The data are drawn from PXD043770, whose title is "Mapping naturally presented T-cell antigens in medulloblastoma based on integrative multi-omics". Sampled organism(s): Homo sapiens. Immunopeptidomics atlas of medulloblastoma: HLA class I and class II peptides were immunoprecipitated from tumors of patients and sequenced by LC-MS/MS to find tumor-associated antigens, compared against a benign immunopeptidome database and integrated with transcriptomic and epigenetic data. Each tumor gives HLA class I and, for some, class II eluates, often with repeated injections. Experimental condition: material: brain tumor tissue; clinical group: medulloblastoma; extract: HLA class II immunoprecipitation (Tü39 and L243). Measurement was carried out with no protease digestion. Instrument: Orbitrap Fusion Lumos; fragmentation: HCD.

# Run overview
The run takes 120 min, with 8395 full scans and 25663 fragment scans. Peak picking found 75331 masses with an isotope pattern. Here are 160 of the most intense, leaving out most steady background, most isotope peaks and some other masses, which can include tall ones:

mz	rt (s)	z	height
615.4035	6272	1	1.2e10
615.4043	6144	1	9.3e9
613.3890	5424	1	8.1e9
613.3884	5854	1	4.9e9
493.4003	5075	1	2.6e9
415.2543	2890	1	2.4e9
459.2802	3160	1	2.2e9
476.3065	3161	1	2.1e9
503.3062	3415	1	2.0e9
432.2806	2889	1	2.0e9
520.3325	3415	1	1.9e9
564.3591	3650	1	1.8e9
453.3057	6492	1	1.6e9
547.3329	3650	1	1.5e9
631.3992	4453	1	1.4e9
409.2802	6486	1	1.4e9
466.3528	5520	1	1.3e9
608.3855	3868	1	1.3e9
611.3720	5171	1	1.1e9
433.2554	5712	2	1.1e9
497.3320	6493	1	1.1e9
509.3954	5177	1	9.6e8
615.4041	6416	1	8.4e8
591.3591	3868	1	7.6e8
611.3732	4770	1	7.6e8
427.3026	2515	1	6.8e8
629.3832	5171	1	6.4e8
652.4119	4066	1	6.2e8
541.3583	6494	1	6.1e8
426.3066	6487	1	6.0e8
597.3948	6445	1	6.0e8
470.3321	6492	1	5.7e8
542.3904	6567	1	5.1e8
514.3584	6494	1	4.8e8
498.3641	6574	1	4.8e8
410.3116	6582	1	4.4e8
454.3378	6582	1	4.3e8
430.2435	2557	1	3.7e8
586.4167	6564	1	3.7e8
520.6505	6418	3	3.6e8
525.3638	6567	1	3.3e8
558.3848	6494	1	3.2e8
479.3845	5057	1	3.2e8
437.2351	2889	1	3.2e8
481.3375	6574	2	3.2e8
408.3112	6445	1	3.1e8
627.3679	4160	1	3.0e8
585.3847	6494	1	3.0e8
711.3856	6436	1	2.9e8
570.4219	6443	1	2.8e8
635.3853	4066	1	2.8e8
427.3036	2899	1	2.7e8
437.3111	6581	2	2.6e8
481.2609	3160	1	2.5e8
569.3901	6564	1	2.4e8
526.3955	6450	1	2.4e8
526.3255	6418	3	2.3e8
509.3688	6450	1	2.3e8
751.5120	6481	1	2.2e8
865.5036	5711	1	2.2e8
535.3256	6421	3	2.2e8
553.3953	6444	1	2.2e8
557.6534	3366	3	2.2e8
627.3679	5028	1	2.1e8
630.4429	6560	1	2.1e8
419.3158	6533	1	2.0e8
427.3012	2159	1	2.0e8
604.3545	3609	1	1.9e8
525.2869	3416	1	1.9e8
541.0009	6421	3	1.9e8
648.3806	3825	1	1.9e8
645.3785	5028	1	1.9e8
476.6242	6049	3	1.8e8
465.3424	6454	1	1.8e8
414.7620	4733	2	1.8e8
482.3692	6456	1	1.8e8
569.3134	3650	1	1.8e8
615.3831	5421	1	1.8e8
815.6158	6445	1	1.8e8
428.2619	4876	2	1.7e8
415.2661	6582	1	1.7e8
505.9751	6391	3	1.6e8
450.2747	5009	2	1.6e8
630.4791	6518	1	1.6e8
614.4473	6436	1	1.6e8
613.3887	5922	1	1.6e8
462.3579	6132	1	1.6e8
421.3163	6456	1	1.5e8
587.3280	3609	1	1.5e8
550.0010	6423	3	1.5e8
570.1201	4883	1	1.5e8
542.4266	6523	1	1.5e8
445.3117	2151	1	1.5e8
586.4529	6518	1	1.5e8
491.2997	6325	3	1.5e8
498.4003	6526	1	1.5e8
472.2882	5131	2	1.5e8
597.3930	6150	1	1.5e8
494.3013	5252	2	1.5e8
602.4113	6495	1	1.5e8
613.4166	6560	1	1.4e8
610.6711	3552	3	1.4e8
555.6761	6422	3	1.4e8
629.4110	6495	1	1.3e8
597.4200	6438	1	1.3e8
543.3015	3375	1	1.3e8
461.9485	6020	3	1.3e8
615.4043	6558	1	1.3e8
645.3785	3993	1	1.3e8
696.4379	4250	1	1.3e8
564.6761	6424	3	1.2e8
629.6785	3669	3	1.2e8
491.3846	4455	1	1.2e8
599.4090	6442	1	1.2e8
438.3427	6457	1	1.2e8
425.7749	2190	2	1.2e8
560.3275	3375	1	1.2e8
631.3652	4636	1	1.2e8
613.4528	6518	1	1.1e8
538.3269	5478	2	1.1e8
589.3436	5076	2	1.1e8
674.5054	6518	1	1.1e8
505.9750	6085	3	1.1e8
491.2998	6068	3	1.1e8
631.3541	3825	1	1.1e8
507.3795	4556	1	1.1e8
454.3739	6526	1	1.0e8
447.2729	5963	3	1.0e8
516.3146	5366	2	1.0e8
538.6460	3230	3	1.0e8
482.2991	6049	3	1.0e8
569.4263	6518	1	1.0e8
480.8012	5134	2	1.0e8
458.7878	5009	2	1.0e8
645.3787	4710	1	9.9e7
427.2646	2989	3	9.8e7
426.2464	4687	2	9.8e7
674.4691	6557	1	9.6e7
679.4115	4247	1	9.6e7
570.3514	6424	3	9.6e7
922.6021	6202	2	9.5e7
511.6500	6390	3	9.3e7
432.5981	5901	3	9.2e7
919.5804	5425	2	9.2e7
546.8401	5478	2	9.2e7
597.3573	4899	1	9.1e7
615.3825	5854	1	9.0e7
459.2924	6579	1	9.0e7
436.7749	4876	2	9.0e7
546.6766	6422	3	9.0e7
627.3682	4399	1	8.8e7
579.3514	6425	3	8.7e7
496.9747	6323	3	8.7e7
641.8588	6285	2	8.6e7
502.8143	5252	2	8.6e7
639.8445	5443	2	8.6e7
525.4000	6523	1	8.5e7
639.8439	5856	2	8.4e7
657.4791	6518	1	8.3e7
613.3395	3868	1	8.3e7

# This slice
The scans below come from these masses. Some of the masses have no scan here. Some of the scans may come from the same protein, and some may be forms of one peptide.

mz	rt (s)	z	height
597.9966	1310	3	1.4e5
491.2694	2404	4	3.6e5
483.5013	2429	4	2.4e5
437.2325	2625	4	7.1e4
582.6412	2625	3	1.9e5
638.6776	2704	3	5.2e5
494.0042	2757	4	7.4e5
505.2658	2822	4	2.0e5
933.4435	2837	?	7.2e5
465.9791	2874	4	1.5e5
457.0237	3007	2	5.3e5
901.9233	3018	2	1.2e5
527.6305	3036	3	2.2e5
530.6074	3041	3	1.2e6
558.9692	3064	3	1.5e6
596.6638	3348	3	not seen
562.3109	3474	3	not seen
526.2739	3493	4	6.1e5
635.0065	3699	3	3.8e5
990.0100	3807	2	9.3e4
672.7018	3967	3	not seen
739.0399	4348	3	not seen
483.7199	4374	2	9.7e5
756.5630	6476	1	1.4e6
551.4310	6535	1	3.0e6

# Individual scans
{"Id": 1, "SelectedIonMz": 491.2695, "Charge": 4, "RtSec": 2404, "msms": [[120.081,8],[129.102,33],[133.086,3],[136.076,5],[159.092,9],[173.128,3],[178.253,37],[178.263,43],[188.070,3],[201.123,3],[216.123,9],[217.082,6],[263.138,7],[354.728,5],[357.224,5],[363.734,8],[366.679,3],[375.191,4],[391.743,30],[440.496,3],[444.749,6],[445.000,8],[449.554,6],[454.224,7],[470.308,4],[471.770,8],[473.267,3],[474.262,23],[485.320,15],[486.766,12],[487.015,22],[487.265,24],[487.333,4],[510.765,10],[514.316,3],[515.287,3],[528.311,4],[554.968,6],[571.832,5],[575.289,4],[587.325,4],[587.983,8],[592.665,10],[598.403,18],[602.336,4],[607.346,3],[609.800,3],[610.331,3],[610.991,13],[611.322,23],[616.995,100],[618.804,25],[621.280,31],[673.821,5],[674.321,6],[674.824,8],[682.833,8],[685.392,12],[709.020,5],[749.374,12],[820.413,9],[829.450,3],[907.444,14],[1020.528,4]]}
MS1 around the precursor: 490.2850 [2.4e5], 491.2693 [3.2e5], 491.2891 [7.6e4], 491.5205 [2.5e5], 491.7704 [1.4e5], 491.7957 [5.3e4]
Sequences that fit:
1) ISRIKQSELSAKMREW (very strong)
From: Apolipoprotein C-I (APOC1, P02654)
Peak annotations: 616.995 is y15+++; 621.280 is y4+; 618.804 is y10++; 487.265 is precursor-NH3++++ M+1; 487.015 is precursor-NH3++++; 598.403 is b5+; 485.320 is internal-SRIK; 907.444 is y7+; 749.374 is y5+; 486.766 is precursor-H2O++++; 510.765 is y8++; 820.413 is y6+; 159.092 is imm(W); 363.734 is b6++; 682.833 is y11++; 674.824 is y11-NH3++ M+1; 471.770 is b8++; 587.983 is y14+++; 454.224 is y7++; 674.321 is y11-NH3++; 217.082 is internal-SE; 357.224 is b3+; 354.728 is b6-H2O++; 571.832 is b10++; 673.821 is y11-H2O++; 575.289 is y9++; 1020.528 is y8+; 470.308 is b4+; 375.191 is y5++; 528.311 is b9++; 366.679 is y5-NH3++; 607.346 is b11++; 173.128 is a2+; 201.123 is b2+; 609.800 is y10-H2O++

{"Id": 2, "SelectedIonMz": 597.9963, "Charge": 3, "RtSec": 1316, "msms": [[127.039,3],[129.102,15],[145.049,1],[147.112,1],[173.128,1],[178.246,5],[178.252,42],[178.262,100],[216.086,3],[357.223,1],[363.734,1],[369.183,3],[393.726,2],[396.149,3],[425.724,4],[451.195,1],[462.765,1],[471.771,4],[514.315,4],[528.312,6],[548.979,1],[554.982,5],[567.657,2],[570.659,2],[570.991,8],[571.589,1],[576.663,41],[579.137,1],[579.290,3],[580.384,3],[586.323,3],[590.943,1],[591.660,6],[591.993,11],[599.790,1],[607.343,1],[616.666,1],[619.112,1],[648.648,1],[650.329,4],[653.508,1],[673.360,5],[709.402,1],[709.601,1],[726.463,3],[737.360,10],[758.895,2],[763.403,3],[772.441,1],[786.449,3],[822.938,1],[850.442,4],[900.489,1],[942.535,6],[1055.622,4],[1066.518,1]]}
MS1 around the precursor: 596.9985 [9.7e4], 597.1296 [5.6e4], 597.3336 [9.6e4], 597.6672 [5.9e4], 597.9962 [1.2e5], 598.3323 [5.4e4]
Compared with scan 1, this peptide measures about 170.08 Da lighter. Recurring here: that scan's b3+, b6++, b8++, b9++ and b11++. Moved by the same mass, divided by the ion's charge: scan 1's y4+ to 451.195 (y3+ here), y5+ to 579.290 (y4+ here), y6+ to 650.329 (y5+ here), y7+ to 737.360 (y6+ here), y7++ to 369.183 (y6++ here).
Sequences that fit:
1) ISRIKQSELSAKM(ox)RE (very strong)
From: Apolipoprotein C-I (APOC1, P02654)
Peak annotations: 576.663 is precursor-CH4SO+++; 591.993 is precursor-H2O+++; 737.360 is y6+; 942.535 is b8+; 528.312 is b9++; 673.360 is y6-CH4SO+; 471.771 is b8++; 850.442 is y7+; 1055.622 is b9+; 425.724 is y7++; 650.329 is y5+; 579.290 is y4+; 369.183 is y6++; 580.384 is b5-H2O+; 726.463 is b6+; 786.449 is y7-CH4SO+; 393.726 is y7-CH4SO++; 363.734 is b6++; 1066.518 is y9+; 451.195 is y3+; 357.223 is b3+; 173.128 is a2+; 607.343 is b11++; 462.765 is b8-H2O++

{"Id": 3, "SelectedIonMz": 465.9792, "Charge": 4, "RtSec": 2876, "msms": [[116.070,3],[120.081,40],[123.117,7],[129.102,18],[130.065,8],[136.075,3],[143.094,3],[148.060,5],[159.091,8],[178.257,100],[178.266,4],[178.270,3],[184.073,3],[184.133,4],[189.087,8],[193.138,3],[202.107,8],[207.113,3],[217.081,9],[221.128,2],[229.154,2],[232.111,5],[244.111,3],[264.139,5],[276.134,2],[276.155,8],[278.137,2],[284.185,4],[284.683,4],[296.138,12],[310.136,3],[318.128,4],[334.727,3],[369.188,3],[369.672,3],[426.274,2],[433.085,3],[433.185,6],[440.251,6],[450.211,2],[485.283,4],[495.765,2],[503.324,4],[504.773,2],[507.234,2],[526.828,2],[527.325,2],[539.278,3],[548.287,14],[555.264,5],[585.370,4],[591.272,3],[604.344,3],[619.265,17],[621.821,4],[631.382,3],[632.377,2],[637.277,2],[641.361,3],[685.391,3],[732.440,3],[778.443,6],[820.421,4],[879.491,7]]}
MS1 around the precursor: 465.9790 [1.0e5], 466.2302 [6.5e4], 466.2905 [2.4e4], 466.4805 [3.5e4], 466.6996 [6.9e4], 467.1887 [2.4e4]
Sequences that fit:
1) M(ox)REWFSETFQKVKE (very strong)
From: Apolipoprotein C-I (APOC1, P02654)
Peak annotations: 120.081 is imm(F); 619.265 is b4+; 548.287 is y9++; 276.155 is y2+; 159.091 is imm(W); 879.491 is y7+; 440.251 is y7++; 433.185 is b3+; 778.443 is y6+; 148.060 is y1+; 555.264 is b4-CH4SO+; 318.128 is internal-SET; 621.821 is y10++; 539.278 is y9-H2O++; 591.272 is a4+; 631.382 is y5+; 310.136 is b4++; 369.188 is b3-CH4SO+; 504.773 is y8++; 495.765 is y8-H2O++

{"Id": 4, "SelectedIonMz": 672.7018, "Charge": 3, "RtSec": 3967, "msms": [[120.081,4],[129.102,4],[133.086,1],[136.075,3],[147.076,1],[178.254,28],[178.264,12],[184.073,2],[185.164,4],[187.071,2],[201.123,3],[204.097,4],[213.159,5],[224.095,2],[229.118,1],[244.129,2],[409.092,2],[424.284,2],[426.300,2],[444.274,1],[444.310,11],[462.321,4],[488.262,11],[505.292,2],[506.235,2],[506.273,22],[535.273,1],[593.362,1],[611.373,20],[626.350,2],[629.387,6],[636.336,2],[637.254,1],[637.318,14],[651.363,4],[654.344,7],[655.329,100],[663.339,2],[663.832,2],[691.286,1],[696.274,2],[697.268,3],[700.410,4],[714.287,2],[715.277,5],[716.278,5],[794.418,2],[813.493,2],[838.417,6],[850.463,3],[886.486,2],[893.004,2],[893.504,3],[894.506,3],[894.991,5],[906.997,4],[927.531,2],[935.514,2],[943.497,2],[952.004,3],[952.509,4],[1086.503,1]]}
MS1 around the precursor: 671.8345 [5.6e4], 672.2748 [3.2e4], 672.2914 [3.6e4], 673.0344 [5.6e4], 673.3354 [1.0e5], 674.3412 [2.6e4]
Sequences that fit:
1) LDIERPTYTNLNRLIGQ (very strong)
From: Tubulin alpha-1A chain (TUBA1A, Q71U36) (or a close relative)
Peak annotations: 506.273 is y9-NH3++; 906.997 is b15++; 952.509 is y16++ M+1; 700.410 is y6+; 204.097 is y2+; 201.123 is a2+; 136.075 is imm(Y); 850.463 is b14++; 952.004 is y16++; 935.514 is b16++; 187.071 is y2-NH3+; 813.493 is y7+; 943.497 is y16-NH3++; 927.531 is y8+; 229.118 is b2+; 147.076 is y1+

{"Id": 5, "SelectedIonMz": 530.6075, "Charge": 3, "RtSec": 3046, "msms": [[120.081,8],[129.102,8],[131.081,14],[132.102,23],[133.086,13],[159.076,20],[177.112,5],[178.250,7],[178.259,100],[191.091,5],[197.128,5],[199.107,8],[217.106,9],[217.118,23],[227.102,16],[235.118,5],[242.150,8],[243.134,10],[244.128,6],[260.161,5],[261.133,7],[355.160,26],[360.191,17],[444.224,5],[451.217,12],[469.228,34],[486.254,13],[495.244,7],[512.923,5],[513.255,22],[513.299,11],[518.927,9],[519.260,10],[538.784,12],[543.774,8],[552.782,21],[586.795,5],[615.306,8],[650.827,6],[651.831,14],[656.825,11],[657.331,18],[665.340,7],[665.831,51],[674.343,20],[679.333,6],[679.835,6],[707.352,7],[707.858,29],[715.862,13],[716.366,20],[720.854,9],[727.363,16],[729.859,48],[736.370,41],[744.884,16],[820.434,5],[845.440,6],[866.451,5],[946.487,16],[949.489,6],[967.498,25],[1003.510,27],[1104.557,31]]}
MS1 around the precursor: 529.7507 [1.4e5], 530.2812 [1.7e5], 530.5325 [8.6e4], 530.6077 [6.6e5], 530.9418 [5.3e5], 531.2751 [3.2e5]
Sequences that fit:
1) TGTYRQLFHPEQL (very strong)
From: Tubulin alpha-1A chain (TUBA1A, Q71U36) (or a close relative)
Peak annotations: 665.831 is b11++; 729.859 is b12++; 736.370 is y12-NH3++; 469.228 is y4-NH3+; 1104.557 is b9+; 707.858 is y11-NH3++; 355.160 is internal-PEQ; 967.498 is b8+; 132.102 is y1+; 552.782 is b9++; 716.366 is y11++; 159.076 is b2+; 657.331 is y10-NH3++; 227.102 is internal-PE; 744.884 is y12++; 131.081 is a2+; 486.254 is y4+; 656.825 is b11-H2O++; 243.134 is y2-NH3+; 720.854 is b12-H2O++; 242.150 is y2-H2O+; 120.081 is imm(F); 199.107 is internal-PE-CO; 543.774 is b9-H2O++; 707.352 is b6+; 949.489 is b8-H2O+; 235.118 is internal-HP; 260.161 is y2+; 820.434 is b7+

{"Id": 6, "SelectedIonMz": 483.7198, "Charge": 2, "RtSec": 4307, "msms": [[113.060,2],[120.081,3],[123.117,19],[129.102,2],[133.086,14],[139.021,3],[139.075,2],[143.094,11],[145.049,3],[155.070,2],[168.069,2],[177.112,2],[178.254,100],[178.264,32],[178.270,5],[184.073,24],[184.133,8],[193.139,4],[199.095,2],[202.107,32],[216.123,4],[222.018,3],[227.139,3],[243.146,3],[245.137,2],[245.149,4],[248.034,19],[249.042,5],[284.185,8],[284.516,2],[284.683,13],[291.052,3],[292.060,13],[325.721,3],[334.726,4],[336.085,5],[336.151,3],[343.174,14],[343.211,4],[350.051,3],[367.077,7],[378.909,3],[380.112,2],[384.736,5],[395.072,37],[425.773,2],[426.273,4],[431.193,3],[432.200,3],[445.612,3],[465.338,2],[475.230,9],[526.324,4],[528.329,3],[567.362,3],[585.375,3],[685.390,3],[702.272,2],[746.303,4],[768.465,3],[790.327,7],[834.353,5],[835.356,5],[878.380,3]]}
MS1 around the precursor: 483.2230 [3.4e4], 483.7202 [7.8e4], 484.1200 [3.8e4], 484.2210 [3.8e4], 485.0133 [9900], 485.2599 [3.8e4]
Sequences that fit: no peptide assigned

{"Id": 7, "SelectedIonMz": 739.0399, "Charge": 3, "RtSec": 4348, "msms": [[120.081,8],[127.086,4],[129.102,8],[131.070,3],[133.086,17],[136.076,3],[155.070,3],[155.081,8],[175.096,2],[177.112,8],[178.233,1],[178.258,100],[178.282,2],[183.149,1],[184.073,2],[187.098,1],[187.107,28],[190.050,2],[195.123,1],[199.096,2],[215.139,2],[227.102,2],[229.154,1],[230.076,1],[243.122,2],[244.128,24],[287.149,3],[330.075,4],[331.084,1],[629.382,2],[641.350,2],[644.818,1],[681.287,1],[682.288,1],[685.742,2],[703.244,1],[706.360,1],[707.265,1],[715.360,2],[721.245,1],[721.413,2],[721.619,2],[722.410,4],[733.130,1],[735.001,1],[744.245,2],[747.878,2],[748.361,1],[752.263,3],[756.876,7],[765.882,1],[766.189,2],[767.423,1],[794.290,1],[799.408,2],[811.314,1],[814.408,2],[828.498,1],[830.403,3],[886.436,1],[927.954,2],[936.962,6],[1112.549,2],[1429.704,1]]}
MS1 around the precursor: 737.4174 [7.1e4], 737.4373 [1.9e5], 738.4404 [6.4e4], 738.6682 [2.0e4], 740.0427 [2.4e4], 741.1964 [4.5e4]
Sequences that fit:
1) ESGKFHISPEGFLTINDVGPA (strong)
From: Peroxidasin homolog (PXDN, Q92626)
Peak annotations: 187.107 is y2+; 244.128 is y3+; 120.081 is imm(F); 756.876 is b14-H2O++; 936.962 is b17++; 799.408 is b7+; 715.360 is b13++; 927.954 is b17-H2O++; 1112.549 is b10+; 1429.704 is b13+; 765.882 is b14++; 886.436 is b8+; 706.360 is b13-H2O++

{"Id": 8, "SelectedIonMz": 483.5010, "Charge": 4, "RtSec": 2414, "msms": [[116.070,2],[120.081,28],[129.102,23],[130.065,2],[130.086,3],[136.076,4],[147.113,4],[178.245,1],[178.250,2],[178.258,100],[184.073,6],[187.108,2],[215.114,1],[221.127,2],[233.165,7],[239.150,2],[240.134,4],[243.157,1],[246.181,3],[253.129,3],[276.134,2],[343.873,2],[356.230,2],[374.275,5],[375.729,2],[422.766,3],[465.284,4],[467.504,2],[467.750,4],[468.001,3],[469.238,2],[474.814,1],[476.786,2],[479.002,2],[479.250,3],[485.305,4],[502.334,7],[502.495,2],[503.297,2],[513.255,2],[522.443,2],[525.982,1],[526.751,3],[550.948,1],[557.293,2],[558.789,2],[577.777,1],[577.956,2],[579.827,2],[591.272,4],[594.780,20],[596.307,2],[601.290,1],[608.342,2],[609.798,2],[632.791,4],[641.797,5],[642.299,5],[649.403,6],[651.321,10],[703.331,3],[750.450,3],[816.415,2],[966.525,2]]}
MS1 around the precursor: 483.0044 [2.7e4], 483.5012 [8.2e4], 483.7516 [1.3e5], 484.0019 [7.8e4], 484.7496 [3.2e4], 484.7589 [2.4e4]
Sequences that fit:
1) AKM(ox)REWFSETFQKVK (very strong)
From: Apolipoprotein C-I (APOC1, P02654)
Peak annotations: 120.081 is imm(F); 129.102 is y1-H2O+; 502.334 is y4+; 649.403 is y5+; 641.797 is b10++; 642.299 is b10++ M+1; 374.275 is y3+; 632.791 is b10-H2O++; 467.750 is precursor-CH4SO++++ M+1; 485.305 is y4-NH3+; 591.272 is b9++; 147.113 is y1+; 526.751 is b8++; 468.001 is precursor-CH4SO++++ M+2; 750.450 is y6+; 130.086 is y1-NH3+; 246.181 is y2+; 479.250 is precursor-H2O++++ M+1; 577.956 is y13+++; 375.729 is y6++; 467.504 is precursor-CH4SO++++; 503.297 is internal-FQKV; 479.002 is precursor-H2O++++; 966.525 is y8+; 356.230 is internal-QKV; 243.157 is y4-NH3++

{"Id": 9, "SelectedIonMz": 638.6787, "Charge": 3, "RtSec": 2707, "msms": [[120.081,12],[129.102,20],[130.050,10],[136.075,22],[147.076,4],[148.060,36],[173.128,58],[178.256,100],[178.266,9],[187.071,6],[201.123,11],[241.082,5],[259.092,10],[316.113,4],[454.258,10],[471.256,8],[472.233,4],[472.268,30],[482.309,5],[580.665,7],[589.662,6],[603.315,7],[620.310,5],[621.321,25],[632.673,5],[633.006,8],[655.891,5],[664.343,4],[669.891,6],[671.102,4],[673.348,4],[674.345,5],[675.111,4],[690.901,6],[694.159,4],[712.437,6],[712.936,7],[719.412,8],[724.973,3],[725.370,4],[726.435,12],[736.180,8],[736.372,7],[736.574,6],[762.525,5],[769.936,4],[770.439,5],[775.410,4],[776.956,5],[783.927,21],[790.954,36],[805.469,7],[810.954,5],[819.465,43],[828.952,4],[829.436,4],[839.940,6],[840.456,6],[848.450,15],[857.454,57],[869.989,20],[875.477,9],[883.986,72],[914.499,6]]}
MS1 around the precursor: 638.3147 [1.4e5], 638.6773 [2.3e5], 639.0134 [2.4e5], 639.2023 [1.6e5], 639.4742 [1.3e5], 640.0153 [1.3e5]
Sequences that fit:
1) SLGNWRIKRQVLEGEE (strong)
From: Lamin-B2 (LMNB2, Q03252)
Peak annotations: 883.986 is b15++; 173.128 is a2+; 857.454 is y14++; 819.465 is b14++; 790.954 is b13++; 148.060 is y1+; 848.450 is y14-H2O++; 726.435 is b12++; 201.123 is b2+; 259.092 is y2-H2O+; 130.050 is y1-H2O+; 875.477 is b15-NH3++; 633.006 is precursor-NH3+++; 669.891 is b11++; 187.071 is internal-EG; 632.673 is precursor-H2O+++; 810.954 is b14-NH3++; 828.952 is y13++; 316.113 is y3-H2O+

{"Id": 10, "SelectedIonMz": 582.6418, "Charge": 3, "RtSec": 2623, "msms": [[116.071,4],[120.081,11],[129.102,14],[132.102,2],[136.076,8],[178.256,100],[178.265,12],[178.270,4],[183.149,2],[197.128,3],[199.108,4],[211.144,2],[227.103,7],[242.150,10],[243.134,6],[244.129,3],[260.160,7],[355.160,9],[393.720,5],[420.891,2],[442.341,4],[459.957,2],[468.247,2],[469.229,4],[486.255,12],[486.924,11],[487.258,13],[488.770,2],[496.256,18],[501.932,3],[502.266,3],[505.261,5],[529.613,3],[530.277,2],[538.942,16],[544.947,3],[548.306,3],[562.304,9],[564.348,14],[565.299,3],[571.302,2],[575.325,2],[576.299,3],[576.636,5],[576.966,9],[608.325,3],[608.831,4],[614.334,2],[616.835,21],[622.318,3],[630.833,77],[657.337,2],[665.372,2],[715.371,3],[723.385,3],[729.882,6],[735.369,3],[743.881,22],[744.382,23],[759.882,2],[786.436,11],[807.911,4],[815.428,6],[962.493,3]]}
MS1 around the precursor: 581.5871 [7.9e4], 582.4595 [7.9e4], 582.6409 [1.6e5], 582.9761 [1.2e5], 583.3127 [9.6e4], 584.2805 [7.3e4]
Against scan 5, this peptide measures about 156.10 Da heavier. Recurring here: that scan's y1+, y2+ and y4+. Moved by the same mass, divided by the ion's charge: that scan's b9++ to 630.833 (b10++ here), b11++ to 743.881 (b12++ here), b12++ to 807.911 (b13++ here).
Sequences that fit:
1) RTGTYRQLFHPEQL (strong)
From: Tubulin alpha-1A chain (TUBA1A, Q71U36) (or a close relative)
Peak annotations: 630.833 is b10++; 744.382 is b12++ M+1; 743.881 is b12++; 486.255 is y4+; 120.081 is imm(F); 242.150 is y2-H2O+; 355.160 is internal-PEQ; 576.966 is precursor-NH3+++; 562.304 is b9++; 136.076 is imm(Y); 260.160 is y2+; 243.134 is y2-NH3+; 576.636 is precursor-H2O+++; 807.911 is b13++; 469.229 is y4-NH3+; 622.318 is b10-NH3++; 735.369 is b12-NH3++; 657.337 is y10-NH3++; 132.102 is y1+; 468.247 is y4-H2O+; 488.770 is b8++
Further peaks fit a co-eluting peptide: SASTKGPSVFPLAPSSKS [z=3] - 505.261 is y5+; 576.299 is y6+; 786.436 is y8+; 815.428 is b9+; 962.493 is b10+

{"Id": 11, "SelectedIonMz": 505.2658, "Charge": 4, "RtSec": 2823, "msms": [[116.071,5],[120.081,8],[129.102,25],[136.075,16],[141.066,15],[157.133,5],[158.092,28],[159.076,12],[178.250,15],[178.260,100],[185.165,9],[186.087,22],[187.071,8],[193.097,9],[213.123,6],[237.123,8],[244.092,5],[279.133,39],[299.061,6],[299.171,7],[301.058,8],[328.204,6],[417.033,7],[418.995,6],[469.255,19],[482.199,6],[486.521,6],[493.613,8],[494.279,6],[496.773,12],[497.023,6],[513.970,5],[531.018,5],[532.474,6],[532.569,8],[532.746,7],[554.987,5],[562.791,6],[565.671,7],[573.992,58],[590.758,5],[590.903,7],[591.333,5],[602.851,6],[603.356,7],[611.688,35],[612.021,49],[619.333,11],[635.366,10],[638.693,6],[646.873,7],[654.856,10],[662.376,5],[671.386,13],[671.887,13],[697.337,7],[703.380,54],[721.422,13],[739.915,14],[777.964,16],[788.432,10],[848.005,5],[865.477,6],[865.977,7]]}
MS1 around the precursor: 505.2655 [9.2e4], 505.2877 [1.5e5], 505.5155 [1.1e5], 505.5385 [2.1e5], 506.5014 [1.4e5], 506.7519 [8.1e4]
Sequences that fit:
1) GEGAGAGLPALDLAKAQREHG (strong)
From: Putative hydrolase DDAH2 (DDAH2, O95865)
Peak annotations: 703.380 is y13++; 469.255 is y13+++; 159.076 is a2+; 619.333 is y11++; 654.856 is y12++; 788.432 is y15++; 187.071 is b2+; 697.337 is y6+; 562.791 is y10++; 482.199 is b7-H2O+; 244.092 is b3+

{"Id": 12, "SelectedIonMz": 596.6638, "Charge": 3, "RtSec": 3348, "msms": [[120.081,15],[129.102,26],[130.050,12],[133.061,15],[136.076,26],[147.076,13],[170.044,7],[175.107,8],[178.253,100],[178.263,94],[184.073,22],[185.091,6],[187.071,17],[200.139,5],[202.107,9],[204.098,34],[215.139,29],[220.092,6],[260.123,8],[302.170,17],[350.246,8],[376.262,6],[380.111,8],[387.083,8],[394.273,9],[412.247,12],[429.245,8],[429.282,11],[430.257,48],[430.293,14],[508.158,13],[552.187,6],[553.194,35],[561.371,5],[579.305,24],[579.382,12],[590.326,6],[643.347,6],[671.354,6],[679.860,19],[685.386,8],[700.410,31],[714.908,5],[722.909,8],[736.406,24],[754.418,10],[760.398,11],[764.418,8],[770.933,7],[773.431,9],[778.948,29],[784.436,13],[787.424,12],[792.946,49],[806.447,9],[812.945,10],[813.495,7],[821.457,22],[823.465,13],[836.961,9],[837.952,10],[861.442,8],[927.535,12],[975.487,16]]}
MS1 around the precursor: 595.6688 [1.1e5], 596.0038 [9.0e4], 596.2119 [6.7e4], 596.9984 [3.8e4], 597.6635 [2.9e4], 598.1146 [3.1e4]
Compared with scan 4, this peptide measures about 228.11 Da lighter. Recurring here: that scan's y1+, y2+, y6+, y7+ and y8+. Moved by the same mass, divided by the ion's charge: scan 4's b14++ to 736.406 (b12++ here), b15++ to 792.946 (b13++ here), b16++ to 821.457 (b14++ here), y16++ to 837.952 (y14++ here).
Sequences that fit:
1) IERPTYTNLNRLIGQ (very strong)
From: Tubulin alpha-1A chain (TUBA1A, Q71U36) (or a close relative)
Peak annotations: 792.946 is b13++; 204.098 is y2+; 700.410 is y6+; 215.139 is a2+; 136.076 is imm(Y); 736.406 is b12++; 821.457 is b14++; 679.860 is b11++; 187.071 is y2-NH3+; 975.487 is b8+; 147.076 is y1+; 784.436 is b13-NH3++; 130.050 is y1-NH3+; 927.535 is y8+; 760.398 is b6+; 837.952 is y14++; 812.945 is b14-NH3++; 773.431 is y13++; 764.418 is y13-H2O++; 861.442 is b7+; 813.495 is y7+; 671.354 is b11-NH3++

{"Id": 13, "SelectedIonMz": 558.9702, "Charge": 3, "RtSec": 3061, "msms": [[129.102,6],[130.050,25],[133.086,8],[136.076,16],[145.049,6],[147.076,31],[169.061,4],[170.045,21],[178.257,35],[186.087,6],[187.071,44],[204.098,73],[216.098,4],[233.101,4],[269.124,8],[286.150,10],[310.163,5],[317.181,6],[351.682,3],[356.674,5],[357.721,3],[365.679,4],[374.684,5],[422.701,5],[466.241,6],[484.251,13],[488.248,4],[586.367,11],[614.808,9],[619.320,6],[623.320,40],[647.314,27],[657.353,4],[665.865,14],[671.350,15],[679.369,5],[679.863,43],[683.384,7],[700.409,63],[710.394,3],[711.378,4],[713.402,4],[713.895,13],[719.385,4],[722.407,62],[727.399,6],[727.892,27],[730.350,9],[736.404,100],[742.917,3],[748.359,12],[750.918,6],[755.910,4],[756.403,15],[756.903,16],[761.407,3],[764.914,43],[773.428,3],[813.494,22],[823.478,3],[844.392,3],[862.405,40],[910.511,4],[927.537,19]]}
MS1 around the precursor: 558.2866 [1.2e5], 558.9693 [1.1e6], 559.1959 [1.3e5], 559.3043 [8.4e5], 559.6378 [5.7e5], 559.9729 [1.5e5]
Relative to scan 12, this peptide measures about 113.08 Da lighter. The peaks in common include that scan's y1+, y2+, y6+, y7+, y8+ and y13++. Moved by the same mass, divided by the ion's charge: that scan's b6+ to 647.314 (b5+ here), b7+ to 748.359 (b6+ here), b8+ to 862.405 (b7+ here), b11++ to 623.320 (b10++ here), b12++ to 679.863 (b11++ here).
Sequences that fit:
1) ERPTYTNLNRLIGQ (very strong)
From: Tubulin alpha-1A chain (TUBA1A, Q71U36) (or a close relative)
Peak annotations: 736.404 is b12++; 204.098 is y2+; 700.409 is y6+; 187.071 is y2-NH3+; 679.863 is b11++; 764.914 is b13++; 623.320 is b10++; 862.405 is b7+; 147.076 is y1+; 727.892 is b12-NH3++; 647.314 is b5+; 130.050 is y1-NH3+; 813.494 is y7+; 927.537 is y8+; 756.903 is b13-NH3++ M+1; 136.076 is imm(Y); 671.350 is b11-NH3++; 756.403 is b13-NH3++; 484.251 is b4+; 748.359 is b6+; 586.367 is y5+; 286.150 is b2+; 614.808 is b10-NH3++; 730.350 is b6-H2O+; 269.124 is b2-NH3+; 683.384 is y6-NH3+; 619.320 is a5+; 186.087 is y2-H2O+; 317.181 is y3+; 466.241 is b4-H2O+; 727.399 is b12-H2O++; 374.684 is b6++; 422.701 is b7-H2O++; 365.679 is b6-H2O++; 910.511 is y8-NH3+; 216.098 is internal-TN; 755.910 is b13-H2O++; 488.248 is b8++; 844.392 is b7-H2O+; 773.428 is y13++

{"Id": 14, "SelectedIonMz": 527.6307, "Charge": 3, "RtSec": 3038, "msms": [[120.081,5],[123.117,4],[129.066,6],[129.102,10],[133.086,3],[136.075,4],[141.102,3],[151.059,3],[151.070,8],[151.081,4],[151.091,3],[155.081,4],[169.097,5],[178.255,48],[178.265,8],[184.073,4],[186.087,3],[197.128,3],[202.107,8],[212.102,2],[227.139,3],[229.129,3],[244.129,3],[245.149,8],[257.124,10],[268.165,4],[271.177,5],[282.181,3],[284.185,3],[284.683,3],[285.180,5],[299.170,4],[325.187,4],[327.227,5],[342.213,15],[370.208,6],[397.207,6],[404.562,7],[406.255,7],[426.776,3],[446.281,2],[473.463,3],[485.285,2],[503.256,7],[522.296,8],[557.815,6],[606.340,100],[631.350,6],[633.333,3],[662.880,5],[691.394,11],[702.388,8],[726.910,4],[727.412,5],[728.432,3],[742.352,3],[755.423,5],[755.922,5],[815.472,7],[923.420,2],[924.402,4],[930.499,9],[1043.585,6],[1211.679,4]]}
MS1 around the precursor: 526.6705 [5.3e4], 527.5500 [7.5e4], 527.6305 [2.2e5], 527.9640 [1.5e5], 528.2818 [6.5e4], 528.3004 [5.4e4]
Sequences that fit:
1) AGAGLPALDLAKAQRE (very strong)
From: Putative hydrolase DDAH2 (DDAH2, O95865)
Peak annotations: 606.340 is y11++; 342.213 is a5+; 691.394 is y13++; 257.124 is b4+; 930.499 is y8+; 702.388 is y6+; 522.296 is y9++; 815.472 is y7+; 503.256 is y4+; 631.350 is y5+; 397.207 is internal-PALD; 557.815 is y10++; 370.208 is b5+; 1043.585 is y9+; 129.066 is b2+; 271.177 is internal-AKA; 755.922 is y15++ M+1; 169.097 is internal-PA; 755.423 is y15++; 727.412 is y14++ M+1; 662.880 is y12++; 726.910 is y14++; 299.170 is internal-GAGL; 1211.679 is y11+; 268.165 is internal-GLP; 229.129 is a4+; 141.102 is internal-PA-CO; 186.087 is internal-GAG; 282.181 is internal-LPA

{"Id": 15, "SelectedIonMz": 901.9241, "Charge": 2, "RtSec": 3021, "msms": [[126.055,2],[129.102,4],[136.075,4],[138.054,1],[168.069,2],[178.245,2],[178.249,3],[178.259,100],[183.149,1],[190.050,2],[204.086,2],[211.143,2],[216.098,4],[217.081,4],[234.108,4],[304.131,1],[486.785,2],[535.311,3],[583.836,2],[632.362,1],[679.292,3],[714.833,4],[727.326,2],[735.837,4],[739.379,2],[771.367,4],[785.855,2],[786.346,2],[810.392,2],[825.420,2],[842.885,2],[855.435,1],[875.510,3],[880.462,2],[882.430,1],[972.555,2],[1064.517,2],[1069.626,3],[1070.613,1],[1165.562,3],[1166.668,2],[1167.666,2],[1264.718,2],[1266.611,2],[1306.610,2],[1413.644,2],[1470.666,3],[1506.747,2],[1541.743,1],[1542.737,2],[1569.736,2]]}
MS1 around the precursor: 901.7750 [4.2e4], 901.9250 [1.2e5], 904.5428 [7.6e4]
Sequences that fit:
1) LPNGDFRYTTTM(ox)GVNT (very strong)
From: Complement C1r subcomponent (C1R, P00736)
Peak annotations: 234.108 is y2+; 735.837 is b13++; 216.098 is y2-H2O+; 136.075 is imm(Y); 217.081 is y2-NH3+; 1165.562 is b10+; 1470.666 is b13+; 1266.611 is b11+; 1569.736 is b14+; 211.143 is b2+; 1064.517 is b9+; 1413.644 is b12+; 727.326 is b13-NH3++; 1306.610 is y11+; 1541.743 is a14+; 183.149 is a2+

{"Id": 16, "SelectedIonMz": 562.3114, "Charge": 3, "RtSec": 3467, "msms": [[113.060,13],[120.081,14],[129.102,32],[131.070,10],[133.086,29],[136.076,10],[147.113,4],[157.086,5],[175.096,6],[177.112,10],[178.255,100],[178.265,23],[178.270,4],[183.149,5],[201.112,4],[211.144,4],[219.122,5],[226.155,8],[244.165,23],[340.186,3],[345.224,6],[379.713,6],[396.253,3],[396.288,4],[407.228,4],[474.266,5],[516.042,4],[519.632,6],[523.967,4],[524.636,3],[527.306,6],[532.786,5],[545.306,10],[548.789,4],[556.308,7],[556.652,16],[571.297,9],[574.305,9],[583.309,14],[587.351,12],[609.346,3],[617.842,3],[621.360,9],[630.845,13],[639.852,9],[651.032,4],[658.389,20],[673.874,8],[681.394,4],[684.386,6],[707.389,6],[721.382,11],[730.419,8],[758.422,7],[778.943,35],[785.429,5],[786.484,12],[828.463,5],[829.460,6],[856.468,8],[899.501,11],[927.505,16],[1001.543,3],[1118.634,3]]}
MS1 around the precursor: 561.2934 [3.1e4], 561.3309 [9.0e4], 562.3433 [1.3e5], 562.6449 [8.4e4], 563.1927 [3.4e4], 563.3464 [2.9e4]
Sequences that fit:
1) DRWILTAAHTLYPK (moderate)
2) DRWILTAAHTIYPK (very weak)
Mass alone cannot separate the I and L versions.
From: Complement C1r subcomponent (C1R, P00736) (or a close relative)
Peak annotations, taking the likeliest candidate: 129.102 is y1-H2O+; 244.165 is y2+; 927.505 is b8+; 583.309 is b10++; 630.845 is b11-H2O++; 721.382 is b12++; 136.076 is imm(Y); 571.297 is b4+; 639.852 is b11++; 574.305 is b10-H2O++; 621.360 is y5+; 856.468 is b7+; 226.155 is y2-H2O+; 758.422 is y6+; 556.308 is precursor-H2O+++; 829.460 is y7+; 379.713 is y6++; 684.386 is b5+; 532.786 is b9++; 785.429 is b6+; 523.967 is y13+++; 407.228 is y3+; 147.113 is y1+; 1001.543 is y9+

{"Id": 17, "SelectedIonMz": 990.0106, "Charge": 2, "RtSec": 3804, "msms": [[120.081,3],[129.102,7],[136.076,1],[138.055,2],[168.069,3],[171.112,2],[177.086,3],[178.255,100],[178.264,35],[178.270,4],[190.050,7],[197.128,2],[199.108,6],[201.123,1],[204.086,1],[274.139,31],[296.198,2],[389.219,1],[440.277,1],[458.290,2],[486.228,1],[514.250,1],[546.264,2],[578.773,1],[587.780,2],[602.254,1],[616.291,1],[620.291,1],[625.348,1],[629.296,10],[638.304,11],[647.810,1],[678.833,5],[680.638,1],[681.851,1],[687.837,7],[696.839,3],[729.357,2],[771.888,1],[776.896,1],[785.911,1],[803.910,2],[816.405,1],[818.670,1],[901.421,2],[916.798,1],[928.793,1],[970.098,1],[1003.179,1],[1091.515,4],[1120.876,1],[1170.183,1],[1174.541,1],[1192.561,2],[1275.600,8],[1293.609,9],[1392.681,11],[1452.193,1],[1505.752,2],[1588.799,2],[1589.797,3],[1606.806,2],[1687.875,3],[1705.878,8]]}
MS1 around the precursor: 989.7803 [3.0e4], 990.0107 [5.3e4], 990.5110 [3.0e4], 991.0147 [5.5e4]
Sequences that fit:
1) KPYPNNFETTTVITVPTG (very strong)
From: Complement C1r subcomponent (C1R, P00736)
Peak annotations: 274.139 is y3+; 638.304 is b11-H2O++; 1392.681 is b12+; 1293.609 is b11+; 1705.878 is b15+; 1275.600 is b11-H2O+; 687.837 is b12-H2O++; 1091.515 is b9+; 120.081 is imm(F); 696.839 is b12++; 1589.797 is b14-NH3+; 177.086 is y2+; 1687.875 is b15-H2O+; 1588.799 is b14-H2O+; 546.264 is b9++; 1606.806 is b14+; 587.780 is b10-H2O++; 1505.752 is b13+; 1192.561 is b10+; 803.910 is b14++; 136.076 is imm(Y); 389.219 is b3+; 1174.541 is b10-H2O+; 602.254 is internal-PNNFE

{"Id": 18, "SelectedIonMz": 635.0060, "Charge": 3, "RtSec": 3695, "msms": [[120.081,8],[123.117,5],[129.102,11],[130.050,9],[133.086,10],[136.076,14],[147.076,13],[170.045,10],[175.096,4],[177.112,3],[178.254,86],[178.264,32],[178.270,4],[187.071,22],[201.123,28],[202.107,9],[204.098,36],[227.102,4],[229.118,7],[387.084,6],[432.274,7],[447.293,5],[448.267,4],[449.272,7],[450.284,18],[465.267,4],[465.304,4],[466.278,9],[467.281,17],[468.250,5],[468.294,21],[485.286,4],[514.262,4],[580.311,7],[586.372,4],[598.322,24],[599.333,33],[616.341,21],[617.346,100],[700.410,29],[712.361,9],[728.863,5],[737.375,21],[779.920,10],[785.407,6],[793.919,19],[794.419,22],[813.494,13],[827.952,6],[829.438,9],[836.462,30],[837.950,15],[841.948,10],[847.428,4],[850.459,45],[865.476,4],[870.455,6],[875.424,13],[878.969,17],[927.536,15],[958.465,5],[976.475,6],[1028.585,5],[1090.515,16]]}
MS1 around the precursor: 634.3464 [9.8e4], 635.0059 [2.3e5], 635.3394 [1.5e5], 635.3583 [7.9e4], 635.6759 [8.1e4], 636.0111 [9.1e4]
Relative to scan 4, this peptide measures about 113.09 Da lighter. Recurring here: that scan's y1+, y2+, y6+, y7+ and y8+. Shifted by that mass, divided by the ion's charge: that scan's b14++ to 793.919 (b13++ here), b15++ to 850.459 (b14++ here), b16++ to 878.969 (b15++ here).
Sequences that fit:
1) DIERPTYTNLNRLIGQ (very strong)
From: Tubulin alpha-1A chain (TUBA1A, Q71U36) (or a close relative)
Peak annotations: 850.459 is b14++; 204.098 is y2+; 700.410 is y6+; 201.123 is a2+; 794.419 is b13++ M+1; 187.071 is y2-NH3+; 737.375 is b12++; 793.919 is b13++; 878.969 is b15++; 1090.515 is b9+; 837.950 is y14++; 927.536 is y8+; 136.076 is imm(Y); 147.076 is y1+; 875.424 is b7+; 813.494 is y7+; 841.948 is b14-NH3++; 712.361 is b6+; 829.438 is y14-NH3++; 130.050 is y1-NH3+; 229.118 is b2+; 870.455 is b15-NH3++; 976.475 is b8+; 785.407 is b13-NH3++; 1028.585 is y9+; 958.465 is b8-H2O+; 728.863 is b12-NH3++; 514.262 is b4+; 847.428 is a7+; 586.372 is y5+

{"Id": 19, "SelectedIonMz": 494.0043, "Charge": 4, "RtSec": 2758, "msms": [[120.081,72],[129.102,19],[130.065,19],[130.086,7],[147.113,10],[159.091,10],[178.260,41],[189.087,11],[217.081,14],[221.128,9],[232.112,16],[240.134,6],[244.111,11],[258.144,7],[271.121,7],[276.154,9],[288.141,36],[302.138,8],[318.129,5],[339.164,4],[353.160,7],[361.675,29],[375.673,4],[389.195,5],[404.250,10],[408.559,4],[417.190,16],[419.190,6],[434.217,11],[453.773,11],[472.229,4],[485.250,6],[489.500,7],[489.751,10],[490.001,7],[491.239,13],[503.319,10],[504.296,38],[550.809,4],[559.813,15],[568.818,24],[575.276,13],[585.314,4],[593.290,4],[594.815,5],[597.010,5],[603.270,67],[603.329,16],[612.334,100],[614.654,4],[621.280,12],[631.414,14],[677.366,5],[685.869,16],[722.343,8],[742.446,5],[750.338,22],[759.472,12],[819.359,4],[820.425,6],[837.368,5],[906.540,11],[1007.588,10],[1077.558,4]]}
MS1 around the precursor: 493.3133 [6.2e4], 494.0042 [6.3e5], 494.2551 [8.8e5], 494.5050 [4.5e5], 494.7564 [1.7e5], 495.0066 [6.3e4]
Sequences that fit:
1) MREWFSETFQKVKEK (very strong)
From: Apolipoprotein C-I (APOC1, P02654)
Peak annotations: 612.334 is y10++; 120.081 is imm(F); 603.270 is b4+; 504.296 is y8++; 568.818 is y9++; 750.338 is b5+; 129.102 is y1-H2O+; 685.869 is y11++; 603.329 is y10-H2O++; 417.190 is b3+; 559.813 is y9-H2O++; 217.081 is internal-SE; 631.414 is y5+; 575.276 is a4+; 759.472 is y6+; 189.087 is internal-SE-CO; 453.773 is y7++; 906.540 is y7+; 404.250 is y3+; 503.319 is y4+; 1007.588 is y8+; 489.751 is precursor-NH3++++; 147.113 is y1+; 159.091 is imm(W); 276.154 is y2+; 302.138 is b4++; 722.343 is a5+; 258.144 is y2-H2O+; 490.001 is precursor-NH3++++ M+1; 271.121 is b2-NH3+; 489.500 is precursor-H2O++++; 130.086 is y1-NH3+; 419.190 is b6++; 318.129 is internal-SET; 837.368 is b6+; 389.195 is a3+; 742.446 is y6-NH3+; 408.559 is y10+++; 614.654 is y14+++; 819.359 is b6-H2O+; 472.229 is internal-REW; 375.673 is b5++

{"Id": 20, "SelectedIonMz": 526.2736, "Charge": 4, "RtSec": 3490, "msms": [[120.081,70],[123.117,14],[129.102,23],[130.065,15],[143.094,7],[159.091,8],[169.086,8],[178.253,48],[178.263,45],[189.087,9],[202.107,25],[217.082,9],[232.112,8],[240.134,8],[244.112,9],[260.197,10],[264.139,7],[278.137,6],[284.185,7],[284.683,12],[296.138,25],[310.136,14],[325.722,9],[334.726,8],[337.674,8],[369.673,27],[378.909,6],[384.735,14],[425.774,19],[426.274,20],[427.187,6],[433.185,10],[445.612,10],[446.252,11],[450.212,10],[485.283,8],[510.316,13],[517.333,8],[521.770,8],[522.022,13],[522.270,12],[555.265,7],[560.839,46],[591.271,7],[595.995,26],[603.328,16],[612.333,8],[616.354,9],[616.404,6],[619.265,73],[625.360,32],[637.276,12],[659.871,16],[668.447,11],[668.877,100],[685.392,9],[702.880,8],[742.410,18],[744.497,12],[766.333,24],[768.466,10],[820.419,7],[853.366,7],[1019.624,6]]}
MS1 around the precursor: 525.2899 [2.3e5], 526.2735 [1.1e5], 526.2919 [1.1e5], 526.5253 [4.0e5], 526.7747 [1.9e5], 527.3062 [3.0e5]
Compared with scan 3, the neutral mass is about 241.18 Da heavier. The peaks in common include that scan's b3+, b4+ and b4++. Shifted by that mass, divided by the ion's charge: scan 3's y2+ to 517.333 (y4+ here), y6+ to 1019.624 (y8+ here), y7++ to 560.839 (y9++ here), y8++ to 625.360 (y10++ here), y9++ to 668.877 (y11++ here).
Sequences that fit:
1) M(ox)REWFSETFQKVKEKL (very strong)
From: Apolipoprotein C-I (APOC1, P02654)
Peak annotations: 668.877 is y11++; 619.265 is b4+; 120.081 is imm(F); 560.839 is y9++; 625.360 is y10++; 766.333 is b5+; 742.410 is y12++; 659.871 is y11-H2O++; 310.136 is b4++; 522.022 is precursor-NH3++++; 510.316 is y8++; 744.497 is y6+; 522.270 is precursor-NH3++++ M+1; 446.252 is y11+++; 433.185 is b3+; 260.197 is y2+; 616.354 is y10-H2O++; 217.082 is internal-SE; 189.087 is internal-SE-CO; 517.333 is y4+; 159.091 is imm(W); 521.770 is precursor-H2O++++; 591.271 is a4+; 555.265 is b4-CH4SO+; 853.366 is b6+; 1019.624 is y8+; 427.187 is b6++; 616.404 is y5+

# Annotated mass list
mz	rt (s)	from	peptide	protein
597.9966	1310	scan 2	ISRIKQSELSAKM(ox)RE	APOC1
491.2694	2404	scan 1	ISRIKQSELSAKMREW	APOC1
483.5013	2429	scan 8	AKM(ox)REWFSETFQKVK	APOC1
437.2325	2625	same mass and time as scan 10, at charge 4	RTGTYRQLFHPEQL	TUBA1A (or a close relative)
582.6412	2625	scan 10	RTGTYRQLFHPEQL	TUBA1A (or a close relative)
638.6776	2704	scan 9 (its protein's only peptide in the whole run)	SLGNWRIKRQVLEGEE	LMNB2 (rests on one peptide)
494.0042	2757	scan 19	MREWFSETFQKVKEK	APOC1
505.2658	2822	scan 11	GEGAGAGLPALDLAKAQREHG	DDAH2
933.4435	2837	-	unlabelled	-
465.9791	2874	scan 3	M(ox)REWFSETFQKVKE	APOC1
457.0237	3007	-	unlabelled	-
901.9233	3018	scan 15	LPNGDFRYTTTM(ox)GVNT	C1R
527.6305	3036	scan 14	AGAGLPALDLAKAQRE	DDAH2
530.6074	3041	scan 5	TGTYRQLFHPEQL	TUBA1A (or a close relative)
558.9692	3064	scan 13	ERPTYTNLNRLIGQ	TUBA1A (or a close relative)
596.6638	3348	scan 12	IERPTYTNLNRLIGQ	TUBA1A (or a close relative)
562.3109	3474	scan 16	DRWILTAAHTLYPK (I or L uncertain)	C1R (or a close relative)
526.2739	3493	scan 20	M(ox)REWFSETFQKVKEKL	APOC1
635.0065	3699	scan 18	DIERPTYTNLNRLIGQ	TUBA1A (or a close relative)
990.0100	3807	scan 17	KPYPNNFETTTVITVPTG	C1R
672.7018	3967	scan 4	LDIERPTYTNLNRLIGQ	TUBA1A (or a close relative)
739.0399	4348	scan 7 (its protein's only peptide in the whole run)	ESGKFHISPEGFLTINDVGPA	PXDN (rests on one peptide)
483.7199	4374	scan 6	unlabelled	-
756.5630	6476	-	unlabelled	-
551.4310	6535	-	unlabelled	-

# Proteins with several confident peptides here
- Scans 1, 2, 3, 8, 19 and 20: 6 peptides of Apolipoprotein C-I (APOC1, P02654). These scans cover residues 52-79 of its 83 residues.
- Scans 4, 5, 10, 12, 13 and 18: 6 peptides of Tubulin alpha-1A chain (TUBA1A, Q71U36). These scans cover residues 79-92 and 217-233 of its 451 residues. Each could also come from a close relative.
- Scans 11 and 14: 2 peptides of Putative hydrolase DDAH2 (DDAH2, O95865). These scans cover residues 26-46 of its 285 residues.
- Scans 15, 16 and 17: 3 peptides of Complement C1r subcomponent (C1R, P00736). These scans cover residues 36-53, 382-397 and 494-507 of its 705 residues. 1 of the peptides could also come from a close relative.